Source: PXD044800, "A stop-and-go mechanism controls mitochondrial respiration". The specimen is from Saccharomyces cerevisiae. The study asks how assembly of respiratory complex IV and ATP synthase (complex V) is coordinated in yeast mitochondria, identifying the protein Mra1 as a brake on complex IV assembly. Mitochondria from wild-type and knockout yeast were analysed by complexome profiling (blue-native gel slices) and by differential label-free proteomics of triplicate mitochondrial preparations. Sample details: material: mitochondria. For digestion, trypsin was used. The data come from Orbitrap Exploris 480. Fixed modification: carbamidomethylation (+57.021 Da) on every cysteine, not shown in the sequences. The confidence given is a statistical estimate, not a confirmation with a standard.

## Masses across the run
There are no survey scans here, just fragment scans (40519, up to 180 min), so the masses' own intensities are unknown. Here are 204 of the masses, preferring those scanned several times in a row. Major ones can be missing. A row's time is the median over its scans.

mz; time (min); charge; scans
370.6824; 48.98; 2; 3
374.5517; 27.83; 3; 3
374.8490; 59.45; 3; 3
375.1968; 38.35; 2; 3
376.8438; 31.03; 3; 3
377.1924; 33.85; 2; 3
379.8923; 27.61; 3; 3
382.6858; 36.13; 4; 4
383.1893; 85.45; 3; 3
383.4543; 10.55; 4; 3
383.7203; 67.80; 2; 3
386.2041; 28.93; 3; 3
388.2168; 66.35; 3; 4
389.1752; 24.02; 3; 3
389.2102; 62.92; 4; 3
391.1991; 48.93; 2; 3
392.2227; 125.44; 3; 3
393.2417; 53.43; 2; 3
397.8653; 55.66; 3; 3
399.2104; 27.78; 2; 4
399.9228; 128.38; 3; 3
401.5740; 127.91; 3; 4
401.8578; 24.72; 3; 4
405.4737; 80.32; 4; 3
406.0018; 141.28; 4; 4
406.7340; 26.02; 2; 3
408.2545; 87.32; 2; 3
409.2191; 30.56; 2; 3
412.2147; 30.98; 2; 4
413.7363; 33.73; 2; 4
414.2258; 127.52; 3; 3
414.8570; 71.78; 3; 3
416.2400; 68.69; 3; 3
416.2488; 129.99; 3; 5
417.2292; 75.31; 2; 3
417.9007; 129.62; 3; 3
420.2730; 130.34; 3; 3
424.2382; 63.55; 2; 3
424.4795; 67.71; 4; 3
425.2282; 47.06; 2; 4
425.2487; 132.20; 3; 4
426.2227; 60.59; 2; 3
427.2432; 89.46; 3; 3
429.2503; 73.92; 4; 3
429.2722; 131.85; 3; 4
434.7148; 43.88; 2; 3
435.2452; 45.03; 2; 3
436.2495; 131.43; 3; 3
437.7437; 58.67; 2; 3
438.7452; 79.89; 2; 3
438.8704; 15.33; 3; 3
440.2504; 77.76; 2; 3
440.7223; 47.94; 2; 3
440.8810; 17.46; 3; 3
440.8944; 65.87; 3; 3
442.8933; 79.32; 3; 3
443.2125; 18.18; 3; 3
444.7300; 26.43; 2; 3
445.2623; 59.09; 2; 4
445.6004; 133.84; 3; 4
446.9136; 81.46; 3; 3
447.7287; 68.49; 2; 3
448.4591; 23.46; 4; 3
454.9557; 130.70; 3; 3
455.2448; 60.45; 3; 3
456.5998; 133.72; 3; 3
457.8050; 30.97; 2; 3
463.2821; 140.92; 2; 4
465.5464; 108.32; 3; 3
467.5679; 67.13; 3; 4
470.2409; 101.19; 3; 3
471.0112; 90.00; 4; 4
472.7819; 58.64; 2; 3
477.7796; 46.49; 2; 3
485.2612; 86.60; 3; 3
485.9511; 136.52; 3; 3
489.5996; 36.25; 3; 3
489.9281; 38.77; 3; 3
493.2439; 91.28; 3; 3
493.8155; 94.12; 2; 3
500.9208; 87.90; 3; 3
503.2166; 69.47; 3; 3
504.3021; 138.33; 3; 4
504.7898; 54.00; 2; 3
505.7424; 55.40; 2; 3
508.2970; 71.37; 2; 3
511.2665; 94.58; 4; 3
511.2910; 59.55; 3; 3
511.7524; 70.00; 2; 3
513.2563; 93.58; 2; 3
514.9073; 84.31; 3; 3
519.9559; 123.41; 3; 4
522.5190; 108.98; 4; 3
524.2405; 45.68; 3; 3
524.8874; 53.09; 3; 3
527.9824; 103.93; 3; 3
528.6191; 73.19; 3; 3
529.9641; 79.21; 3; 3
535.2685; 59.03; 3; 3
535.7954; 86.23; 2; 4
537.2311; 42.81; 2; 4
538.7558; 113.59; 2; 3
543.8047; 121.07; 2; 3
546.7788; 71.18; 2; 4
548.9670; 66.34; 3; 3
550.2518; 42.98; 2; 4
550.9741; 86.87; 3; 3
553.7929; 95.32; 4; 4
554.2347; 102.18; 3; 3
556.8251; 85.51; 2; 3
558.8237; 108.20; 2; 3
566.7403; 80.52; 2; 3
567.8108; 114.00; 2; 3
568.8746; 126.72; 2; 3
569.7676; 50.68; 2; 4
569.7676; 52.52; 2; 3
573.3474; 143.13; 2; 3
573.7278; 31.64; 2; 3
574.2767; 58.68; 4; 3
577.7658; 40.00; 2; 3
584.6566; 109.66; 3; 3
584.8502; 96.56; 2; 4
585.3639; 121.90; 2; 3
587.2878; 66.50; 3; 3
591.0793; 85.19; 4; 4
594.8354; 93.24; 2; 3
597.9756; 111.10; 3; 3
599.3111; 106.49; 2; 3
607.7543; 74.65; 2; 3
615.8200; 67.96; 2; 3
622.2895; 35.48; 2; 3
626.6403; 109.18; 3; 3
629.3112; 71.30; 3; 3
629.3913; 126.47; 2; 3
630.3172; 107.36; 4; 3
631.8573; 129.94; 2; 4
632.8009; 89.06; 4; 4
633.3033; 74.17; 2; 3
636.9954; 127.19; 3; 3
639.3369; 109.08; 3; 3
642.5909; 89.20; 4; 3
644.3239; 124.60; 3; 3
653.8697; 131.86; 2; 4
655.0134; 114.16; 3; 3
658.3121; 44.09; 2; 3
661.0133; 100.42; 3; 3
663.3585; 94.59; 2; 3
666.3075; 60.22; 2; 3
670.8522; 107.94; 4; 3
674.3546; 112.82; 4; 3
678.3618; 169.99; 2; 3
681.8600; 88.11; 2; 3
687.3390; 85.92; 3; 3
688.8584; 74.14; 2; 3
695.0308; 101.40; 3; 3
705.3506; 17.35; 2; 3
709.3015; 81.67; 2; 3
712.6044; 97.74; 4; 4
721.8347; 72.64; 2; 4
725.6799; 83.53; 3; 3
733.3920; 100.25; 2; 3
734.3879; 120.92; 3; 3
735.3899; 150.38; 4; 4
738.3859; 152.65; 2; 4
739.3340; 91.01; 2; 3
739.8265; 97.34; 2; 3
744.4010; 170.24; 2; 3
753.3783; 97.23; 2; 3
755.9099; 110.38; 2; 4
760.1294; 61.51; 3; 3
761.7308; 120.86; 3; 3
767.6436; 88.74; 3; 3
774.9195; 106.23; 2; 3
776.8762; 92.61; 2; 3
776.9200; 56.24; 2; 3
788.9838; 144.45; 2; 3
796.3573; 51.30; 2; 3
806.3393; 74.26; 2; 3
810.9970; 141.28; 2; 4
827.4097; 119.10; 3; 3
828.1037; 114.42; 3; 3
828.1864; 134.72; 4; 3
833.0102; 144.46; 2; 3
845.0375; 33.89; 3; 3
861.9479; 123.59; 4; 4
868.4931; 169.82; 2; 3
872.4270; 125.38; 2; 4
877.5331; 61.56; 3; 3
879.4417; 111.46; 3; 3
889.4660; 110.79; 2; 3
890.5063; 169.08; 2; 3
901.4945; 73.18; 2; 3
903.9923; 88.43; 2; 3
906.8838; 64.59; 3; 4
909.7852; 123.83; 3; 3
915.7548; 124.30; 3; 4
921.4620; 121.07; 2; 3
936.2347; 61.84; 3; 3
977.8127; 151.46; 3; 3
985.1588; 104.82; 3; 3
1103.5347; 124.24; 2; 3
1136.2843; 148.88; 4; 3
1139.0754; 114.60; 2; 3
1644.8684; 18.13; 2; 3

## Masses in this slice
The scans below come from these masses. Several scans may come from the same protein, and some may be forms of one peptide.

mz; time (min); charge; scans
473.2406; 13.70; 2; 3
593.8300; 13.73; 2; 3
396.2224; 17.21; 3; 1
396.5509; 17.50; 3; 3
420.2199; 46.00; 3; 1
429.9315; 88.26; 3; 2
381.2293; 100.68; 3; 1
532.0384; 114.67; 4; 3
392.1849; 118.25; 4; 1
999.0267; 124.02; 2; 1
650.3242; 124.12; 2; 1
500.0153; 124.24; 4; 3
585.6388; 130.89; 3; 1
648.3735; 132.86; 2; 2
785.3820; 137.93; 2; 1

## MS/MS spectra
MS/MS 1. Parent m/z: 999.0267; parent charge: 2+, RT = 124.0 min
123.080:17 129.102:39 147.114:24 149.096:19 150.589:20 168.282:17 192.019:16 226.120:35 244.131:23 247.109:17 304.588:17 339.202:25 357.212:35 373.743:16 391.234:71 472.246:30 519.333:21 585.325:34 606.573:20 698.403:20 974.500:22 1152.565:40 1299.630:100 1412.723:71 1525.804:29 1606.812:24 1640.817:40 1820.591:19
Rank 1: DKIDLLFEENNFKPFK (prob. 99%)
Peak assignments:
129.102: y1-18
147.114: y1
226.120: b2-18
244.131: b2
339.202: b3-18
357.212: b3
391.234: y3
472.246: b4
519.333: y4
585.325: b5
698.403: b6
974.500: b8
1152.565: y9
1299.630: y10
1412.723: y11
1525.804: y12
1606.812: b13
1640.817: y13

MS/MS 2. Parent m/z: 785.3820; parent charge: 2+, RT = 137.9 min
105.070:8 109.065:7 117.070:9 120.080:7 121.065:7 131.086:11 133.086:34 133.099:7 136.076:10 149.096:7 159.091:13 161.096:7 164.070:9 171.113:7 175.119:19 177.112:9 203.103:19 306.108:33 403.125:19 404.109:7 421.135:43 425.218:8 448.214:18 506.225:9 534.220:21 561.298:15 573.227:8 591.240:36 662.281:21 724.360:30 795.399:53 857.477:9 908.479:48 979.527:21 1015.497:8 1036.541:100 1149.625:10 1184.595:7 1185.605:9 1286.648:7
Rank 1: (+27.99)-YNDLGALAYLGSER (prob. 90%)
Peak assignments:
136.076: imm. Y
164.070: a1
171.113: int. LG
175.119: y1
306.108: b2
403.125: b3-18
404.109: b3-17
421.135: b3
448.214: y4
506.225: a4
534.220: b4
561.298: y5
573.227: b5-18
591.240: b5
662.281: b6
724.360: y6
795.399: y7
908.479: y8
979.527: y9
1036.541: y10
1149.625: y11

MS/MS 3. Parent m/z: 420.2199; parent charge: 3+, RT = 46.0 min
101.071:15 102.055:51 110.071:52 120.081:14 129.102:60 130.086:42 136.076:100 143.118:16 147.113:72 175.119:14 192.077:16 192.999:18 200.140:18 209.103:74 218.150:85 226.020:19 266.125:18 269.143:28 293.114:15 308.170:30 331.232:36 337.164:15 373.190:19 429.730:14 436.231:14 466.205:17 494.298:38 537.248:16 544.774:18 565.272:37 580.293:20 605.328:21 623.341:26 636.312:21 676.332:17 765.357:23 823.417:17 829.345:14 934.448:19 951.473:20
Rank 1: VAHQEAEYLAK (prob. 99%)
Peak assignments:
101.071: imm. Q
102.055: imm. E
110.071: imm. H
129.102: y1-18
130.086: y1-17
136.076: imm. Y
143.118: a2
147.113: y1
200.140: y2-18
209.103: int. AH
218.150: y2
266.125: int. HQ
293.114: int. EY
308.170: b3
331.232: y3
337.164: int. AHQ
436.231: b4
466.205: int. AHQE
494.298: y4
544.774: y9^2
565.272: b5
580.293: y10^2
605.328: y5-18
623.341: y5
636.312: b6
765.357: b7
823.417: y7
934.448: y8-17
951.473: y8

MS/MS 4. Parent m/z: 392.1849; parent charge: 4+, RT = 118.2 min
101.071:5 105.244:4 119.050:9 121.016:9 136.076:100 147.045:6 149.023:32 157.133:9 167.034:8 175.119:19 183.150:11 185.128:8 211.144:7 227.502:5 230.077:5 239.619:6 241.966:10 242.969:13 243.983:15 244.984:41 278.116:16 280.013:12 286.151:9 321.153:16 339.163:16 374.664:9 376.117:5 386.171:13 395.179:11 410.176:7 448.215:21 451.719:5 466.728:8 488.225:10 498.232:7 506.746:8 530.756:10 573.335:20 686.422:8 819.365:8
Rank 1: YNDLGALAYLGSER with an aluminium ion in place of three protons (+23.958 Da) (unlocalised) (prob. 40%) / something unlisted (prob. 60%)
Peak assignments:
136.076: imm. Y
175.119: y1
278.116: b2
374.664: y6^2
376.117: b3-17
410.176: y7^2
466.728: y8^2
530.756: y10^2
819.365: y7

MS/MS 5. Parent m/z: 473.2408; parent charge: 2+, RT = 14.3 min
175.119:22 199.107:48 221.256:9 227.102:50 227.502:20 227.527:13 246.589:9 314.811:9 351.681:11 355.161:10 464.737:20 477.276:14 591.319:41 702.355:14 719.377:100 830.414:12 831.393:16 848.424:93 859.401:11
Rank 1: PEQNSSKR (prob. 99%)
Peak assignments:
175.119: y1
199.107: a2
227.102: b2
351.681: y6-17^2
355.161: b3
477.276: y4
591.319: y5
702.355: y6-17
719.377: y6
830.414: y7-18
831.393: y7-17
848.424: y7

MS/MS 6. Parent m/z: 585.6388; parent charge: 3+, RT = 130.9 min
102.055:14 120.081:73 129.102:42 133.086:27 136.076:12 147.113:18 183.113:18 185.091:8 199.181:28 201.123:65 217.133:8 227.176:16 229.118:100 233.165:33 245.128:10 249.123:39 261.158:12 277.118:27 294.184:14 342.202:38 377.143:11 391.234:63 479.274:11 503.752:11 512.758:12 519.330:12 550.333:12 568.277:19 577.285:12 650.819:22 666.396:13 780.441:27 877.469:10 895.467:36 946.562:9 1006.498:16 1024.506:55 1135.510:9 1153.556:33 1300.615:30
Compared with scan 1, the neutral mass is about 242.14 Da lighter. Recurring here: that scan's y1, y3 and y4.
Rank 1: IDLLFEEN(+0.98)NFKPFK (prob. 98%)
Peak assignments:
102.055: imm. E
120.081: imm. F
129.102: y1-18
147.113: y1
199.181: int. LL-28
201.123: a2
217.133: int. PF-28
227.176: int. LL
229.118: b2
233.165: int. LF-28
245.128: int. PF
249.123: int. FE-28
261.158: int. LF
277.118: int. FE
294.184: y2
342.202: b3
377.143: int. N(+0.98)NF
391.234: y3
503.752: y8-18^2
512.758: y8^2
519.330: y4
568.277: y9-18^2
577.285: y9^2
650.819: y10^2
666.396: y5
780.441: y6
895.467: y7
1006.498: y8-18
1024.506: y8
1153.556: y9
1300.615: y10

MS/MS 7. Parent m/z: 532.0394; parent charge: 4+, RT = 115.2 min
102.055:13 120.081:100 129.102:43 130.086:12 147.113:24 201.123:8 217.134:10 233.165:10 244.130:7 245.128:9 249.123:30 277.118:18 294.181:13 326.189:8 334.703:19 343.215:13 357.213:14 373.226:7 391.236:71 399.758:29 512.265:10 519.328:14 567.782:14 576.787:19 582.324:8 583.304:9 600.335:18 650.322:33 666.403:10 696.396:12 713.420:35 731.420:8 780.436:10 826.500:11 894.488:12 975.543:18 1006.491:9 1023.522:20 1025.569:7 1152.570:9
Compared with scan 1, this peptide measures about 128.09 Da heavier. The peaks in common include that scan's y1, y3, y4 and y9. Shifted by that mass: that scan's b4 to 600.335 (b5 here), b5 to 713.420 (b6 here), b6 to 826.500 (b7 here).
Rank 1: KDKIDLLFEENNFKPFK (prob. 99%)
Peak assignments:
102.055: imm. E
120.081: imm. F
129.102: y1-18
130.086: y1-17
147.113: y1
217.134: int. PF-28
244.130: b2
245.128: int. PF
249.123: int. FE-28
277.118: int. FE
294.181: y2
357.213: b6^2
373.226: y3-18
391.236: y3
512.265: y8^2
519.328: y4
567.782: y9-18^2
576.787: y9^2
582.324: b5-18
583.304: b5-17
600.335: b5
650.322: y10^2
666.403: y5
696.396: b6-17
713.420: b6
780.436: y6
826.500: b7
894.488: y7
1006.491: y8-17
1023.522: y8
1152.570: y9

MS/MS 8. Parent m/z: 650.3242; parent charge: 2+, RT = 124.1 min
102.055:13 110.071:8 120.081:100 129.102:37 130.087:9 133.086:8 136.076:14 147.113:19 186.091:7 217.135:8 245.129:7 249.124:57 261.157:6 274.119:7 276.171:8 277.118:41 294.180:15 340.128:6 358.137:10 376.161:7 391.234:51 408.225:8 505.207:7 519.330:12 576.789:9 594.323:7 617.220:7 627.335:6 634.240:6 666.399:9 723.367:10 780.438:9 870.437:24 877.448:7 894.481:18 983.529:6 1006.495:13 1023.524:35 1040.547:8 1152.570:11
Against scan 1, the neutral mass is about 697.40 Da lighter. Shared peaks include scan 1's y1, y3, y4 and y9.
Rank 1: FEENNFKPFK (prob. 99%)
Peak assignments:
102.055: imm. E
120.081: imm. F
129.102: y1-18
130.087: y1-17
147.113: y1
217.135: int. PF-28
245.129: int. PF
249.124: a2
276.171: y2-18
277.118: b2
294.180: y2
340.128: int. ENN-18
358.137: int. ENN
376.161: int. NNF
391.234: y3
505.207: int. ENNF
519.330: y4
576.789: y9^2
617.220: b5-17
634.240: b5
666.399: y5
780.438: y6
877.448: y7-17
894.481: y7
1006.495: y8-17
1023.524: y8
1152.570: y9

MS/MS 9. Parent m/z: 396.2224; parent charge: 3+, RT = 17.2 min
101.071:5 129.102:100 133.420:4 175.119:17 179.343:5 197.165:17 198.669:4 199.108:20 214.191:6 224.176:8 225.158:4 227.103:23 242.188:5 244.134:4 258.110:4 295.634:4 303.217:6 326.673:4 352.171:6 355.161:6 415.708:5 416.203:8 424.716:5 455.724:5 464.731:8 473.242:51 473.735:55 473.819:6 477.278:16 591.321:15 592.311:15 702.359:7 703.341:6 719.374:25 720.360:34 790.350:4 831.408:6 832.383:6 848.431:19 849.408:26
Against scan 5, this peptide measures about 241.18 Da heavier. Recurring here: scan 5's y1, y4, y5, y6 and y7.
Rank 1: KIPEQNSSKR (prob. 99%)
Peak assignments:
101.071: imm. Q
175.119: y1
214.191: a2
224.176: b2-18
225.158: b2-17
242.188: b2
303.217: y2
355.161: int. PEQ
415.708: y7-18^2
416.203: y7-17^2
424.716: y7^2
464.731: y8-17^2
473.242: y8^2
477.278: y4
591.321: y5
702.359: y6-17
719.374: y6
831.408: y7-17
848.431: y7

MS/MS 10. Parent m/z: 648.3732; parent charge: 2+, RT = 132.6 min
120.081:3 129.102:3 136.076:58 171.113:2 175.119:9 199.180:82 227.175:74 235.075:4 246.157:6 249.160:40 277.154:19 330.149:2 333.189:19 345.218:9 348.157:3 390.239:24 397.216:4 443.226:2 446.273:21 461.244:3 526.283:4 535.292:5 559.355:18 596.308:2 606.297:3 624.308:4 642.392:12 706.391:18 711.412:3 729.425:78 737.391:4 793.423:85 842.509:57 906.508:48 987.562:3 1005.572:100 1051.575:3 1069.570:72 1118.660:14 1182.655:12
Rank 1: ILYLSM(+15.99)ILSAR (prob. 99%)
Peak assignments:
136.076: imm. Y
175.119: y1
199.180: a2
227.175: b2
235.075: int. SM(+15.99)
246.157: y2
249.160: int. LY-28
277.154: int. LY
330.149: int. LSM(+15.99)-18
333.189: y3
348.157: int. LSM(+15.99)
390.239: b3
397.216: y7^2
446.273: y4
461.244: int. LSM(+15.99)I
526.283: y9-18^2
535.292: y9^2
559.355: y5
642.392: y6-64
706.391: y6
729.425: y7-64
737.391: b6
793.423: y7
842.509: y8-64
906.508: y8
1005.572: y9-64
1069.570: y9
1118.660: y10-64
1182.655: y10

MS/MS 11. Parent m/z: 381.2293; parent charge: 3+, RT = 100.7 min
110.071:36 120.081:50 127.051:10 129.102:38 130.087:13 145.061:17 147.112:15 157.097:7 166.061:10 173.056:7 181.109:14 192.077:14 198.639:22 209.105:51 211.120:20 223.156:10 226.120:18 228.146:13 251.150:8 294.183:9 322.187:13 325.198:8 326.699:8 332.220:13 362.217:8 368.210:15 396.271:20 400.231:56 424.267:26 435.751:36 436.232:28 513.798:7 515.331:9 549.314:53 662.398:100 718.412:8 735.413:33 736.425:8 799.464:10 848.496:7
Rank 1: ARPVITD(-18.01)LFK (prob. 55%) / ARPVIT(-18.01)DLFK (prob. 35%)
Peak assignments (top candidate):
120.081: imm. F
129.102: y1-18
130.087: y1-17
147.112: y1
211.120: b2-17
228.146: b2
294.183: y2
325.198: b3
368.210: b7^2
396.271: a4
424.267: b4
718.412: y6
735.413: b7
799.464: y7-18
848.496: b8

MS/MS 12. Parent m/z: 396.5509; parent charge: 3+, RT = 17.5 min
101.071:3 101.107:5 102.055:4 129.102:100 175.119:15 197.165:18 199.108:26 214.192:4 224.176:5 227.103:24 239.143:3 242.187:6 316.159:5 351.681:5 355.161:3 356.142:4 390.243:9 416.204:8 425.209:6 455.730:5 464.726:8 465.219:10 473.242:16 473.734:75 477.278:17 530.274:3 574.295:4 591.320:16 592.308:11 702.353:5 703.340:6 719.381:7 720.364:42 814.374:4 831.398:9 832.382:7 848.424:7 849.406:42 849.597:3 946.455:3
Relative to scan 9, this peptide measures about 0.99 Da heavier. The peaks in common include that scan's b2, y1, y4 and y5. Moved by the same mass, divided by the ion's charge: scan 9's y6 to 720.364, y7 to 849.406, y7^2 to 425.209, y8^2 to 473.734.
Rank 1: KIPEQ(+0.98)NSSKR (prob. 85%) / KIPEQN(+0.98)SSKR (prob. 15%)
Peak assignments (top candidate):
101.107: a1
102.055: imm. E
175.119: y1
199.108: int. PE-28
214.192: a2
224.176: b2-18
227.103: int. PE
239.143: y4^2
242.187: b2
316.159: y8^3
351.681: y6-18^2
356.142: int. PEQ(+0.98)
390.243: y3
416.204: y7-18^2
425.209: y7^2
464.726: y8-18^2
465.219: y8-17^2
473.734: y8^2
477.278: y4
530.274: y9^2
574.295: y5-17
591.320: y5
702.353: y6-18
703.340: y6-17
720.364: y6
831.398: y7-18
832.382: y7-17
849.406: y7
946.455: y8

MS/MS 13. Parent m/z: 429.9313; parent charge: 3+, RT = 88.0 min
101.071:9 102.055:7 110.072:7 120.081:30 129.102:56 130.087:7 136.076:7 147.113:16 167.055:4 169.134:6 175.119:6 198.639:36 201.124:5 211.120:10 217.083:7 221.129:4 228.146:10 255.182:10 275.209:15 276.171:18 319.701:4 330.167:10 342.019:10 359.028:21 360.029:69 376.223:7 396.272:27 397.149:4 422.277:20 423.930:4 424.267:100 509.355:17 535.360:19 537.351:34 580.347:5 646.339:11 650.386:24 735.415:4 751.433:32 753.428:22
Rank 1: ARPVITDLFKK (prob. 99%)
Peak assignments:
120.081: imm. F
129.102: y1-18
130.087: y1-17
147.113: y1
211.120: b2-17
217.083: int. TD
228.146: b2
275.209: y2
276.171: int. FK
319.701: b6^2
330.167: int. ITD
376.223: y6^2
396.272: a4
422.277: y3
423.930: precursor-18^3
424.267: b4
509.355: a5
535.360: y4
537.351: b5
650.386: y5
735.415: b7-18
751.433: y6
753.428: b7

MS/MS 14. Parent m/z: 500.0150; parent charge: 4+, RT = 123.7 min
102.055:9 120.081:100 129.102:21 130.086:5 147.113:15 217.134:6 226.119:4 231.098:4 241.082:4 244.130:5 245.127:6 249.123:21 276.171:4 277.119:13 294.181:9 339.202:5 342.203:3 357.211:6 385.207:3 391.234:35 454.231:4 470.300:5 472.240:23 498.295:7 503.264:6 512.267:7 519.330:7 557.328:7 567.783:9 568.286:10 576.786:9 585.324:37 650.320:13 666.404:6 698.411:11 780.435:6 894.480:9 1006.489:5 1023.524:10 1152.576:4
The same neutral mass as scan 1, in a different charge state and at about the same time. Recurring here: that scan's b3, b4, b5, b6, y1, y3, y4 and y9.
Rank 1: DKIDLLFEENNFKPFK (prob. 99%)
Peak assignments:
102.055: imm. E
120.081: imm. F
129.102: y1-18
130.086: y1-17
147.113: y1
217.134: int. PF-28
226.119: b2-18
244.130: b2
245.127: int. PF
249.123: int. FE-28
276.171: y2-18
277.119: int. FE
294.181: y2
339.202: b3-18
342.203: int. IDL
357.211: b3
391.234: y3
454.231: b4-18
470.300: int. KIDL
472.240: b4
503.264: y8-18^2
512.267: y8^2
519.330: y4
557.328: a5
567.783: y9-18^2
568.286: y9-17^2
576.786: y9^2
585.324: b5
650.320: y10^2
666.404: y5
698.411: b6
780.435: y6
894.480: y7
1006.489: y8-17
1023.524: y8
1152.576: y9

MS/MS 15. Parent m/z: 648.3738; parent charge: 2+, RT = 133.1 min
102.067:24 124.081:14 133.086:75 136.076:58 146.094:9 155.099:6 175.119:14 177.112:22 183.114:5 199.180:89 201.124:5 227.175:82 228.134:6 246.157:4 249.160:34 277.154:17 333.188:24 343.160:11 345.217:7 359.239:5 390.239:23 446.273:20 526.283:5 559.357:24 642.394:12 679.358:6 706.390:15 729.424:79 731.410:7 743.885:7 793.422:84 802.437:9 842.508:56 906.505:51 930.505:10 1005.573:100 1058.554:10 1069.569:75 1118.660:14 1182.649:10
The same precursor as scan 10. Shared peaks include scan 10's y3, y4, y5, y6, y7, y8, y9 and y10.
Rank 1: ILYLSM(+15.99)ILSAR (prob. 99%)
Peak assignments:
136.076: imm. Y
175.119: y1
183.114: int. LS-18
199.180: a2
201.124: int. LS
227.175: b2
246.157: y2
249.160: int. LY-28
277.154: int. LY
333.188: y3
390.239: b3
446.273: y4
526.283: y9-18^2
559.357: y5
642.394: y6-64
706.390: y6
729.424: y7-64
793.422: y7
842.508: y8-64
906.505: y8
1005.573: y9-64
1069.569: y9
1118.660: y10-64
1182.649: y10

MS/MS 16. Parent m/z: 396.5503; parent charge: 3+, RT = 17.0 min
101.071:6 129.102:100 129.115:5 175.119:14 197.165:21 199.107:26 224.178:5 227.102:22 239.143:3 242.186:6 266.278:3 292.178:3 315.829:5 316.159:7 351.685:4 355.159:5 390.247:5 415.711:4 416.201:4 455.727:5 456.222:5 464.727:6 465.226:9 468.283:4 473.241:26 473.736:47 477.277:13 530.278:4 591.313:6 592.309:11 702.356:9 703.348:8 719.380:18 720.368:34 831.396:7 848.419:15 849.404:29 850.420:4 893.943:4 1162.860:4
Same precursor as scan 12. A modification may sit on another residue here, which would move the fragments between the two sites. Shared peaks include that scan's y3, y4, y4^2, y6, y7, y8^2, y8^3 and y9^2.
Rank 1: KIPEQN(+0.98)SSKR (prob. 85%) / KIPEQ(+0.98)NSSKR (prob. 10%)
Peak assignments (top candidate):
101.071: imm. Q
129.115: imm. R
175.119: y1
199.107: int. PE-28
224.178: b2-18
227.102: int. PE
239.143: y4^2
242.186: b2
316.159: y8^3
351.685: y6-18^2
355.159: int. PEQ
390.247: y3
416.201: y7-18^2
464.727: y8-18^2
465.226: y8-17^2
468.283: b4
473.736: y8^2
477.277: y4
530.278: y9^2
592.309: y5
702.356: y6-18
703.348: y6-17
720.368: y6
831.396: y7-18
849.404: y7

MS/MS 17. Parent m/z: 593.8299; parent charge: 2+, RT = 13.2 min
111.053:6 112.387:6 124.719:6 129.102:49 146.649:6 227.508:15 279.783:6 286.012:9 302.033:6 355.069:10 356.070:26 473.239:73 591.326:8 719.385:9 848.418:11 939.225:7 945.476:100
Same neutral mass as scan 9, in a different charge state, but 4 min earlier. Shared peaks include that scan's y5, y6, y7 and y8^2.
Rank 1: KIPEQNSSKR (prob. 90%)
Peak assignments:
473.239: y8^2
591.326: y5
719.385: y6
848.418: y7
945.476: y8

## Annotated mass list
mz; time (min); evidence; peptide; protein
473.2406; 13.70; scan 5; PEQNSSKR; NDI1
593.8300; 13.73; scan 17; KIPEQNSSKR; NDI1
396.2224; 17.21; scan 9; KIPEQNSSKR; NDI1
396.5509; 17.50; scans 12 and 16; KIPEQN(+0.98)SSKR (site uncertain); NDI1
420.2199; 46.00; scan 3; VAHQEAEYLAK; NDI1
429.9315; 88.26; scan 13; ARPVITDLFKK; NDI1
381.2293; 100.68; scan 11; ARPVITD(-18.01)LFK (site uncertain); NDI1
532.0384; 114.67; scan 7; KDKIDLLFEENNFKPFK; NDI1
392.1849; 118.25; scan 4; YNDLGALAYLGSER plus an aluminium ion in place of three protons (+23.958 Da), site not determined (only a guess); NDI1, if the peptide is right
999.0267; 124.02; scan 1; DKIDLLFEENNFKPFK; NDI1
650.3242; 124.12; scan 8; FEENNFKPFK; NDI1
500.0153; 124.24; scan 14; DKIDLLFEENNFKPFK; NDI1
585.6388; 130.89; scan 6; IDLLFEEN(+0.98)NFKPFK; NDI1
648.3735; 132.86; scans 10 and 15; ILYLSM(+15.99)ILSAR; NDI1
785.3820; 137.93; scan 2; (+27.99)-YNDLGALAYLGSER; NDI1

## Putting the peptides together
- Scans 1, 2, 3, 5, 6, 7, 8, 9, 10, 11, 12, 13, 14, 15, 16 and 17: 11 peptides of Rotenone-insensitive NADH-ubiquinone oxidoreductase, mitochondrial (NDI1, P32340). These scans cover residues 343-362, 395-405, 424-454 and 480-490 of its 513 residues. Scan 4 may belong here too.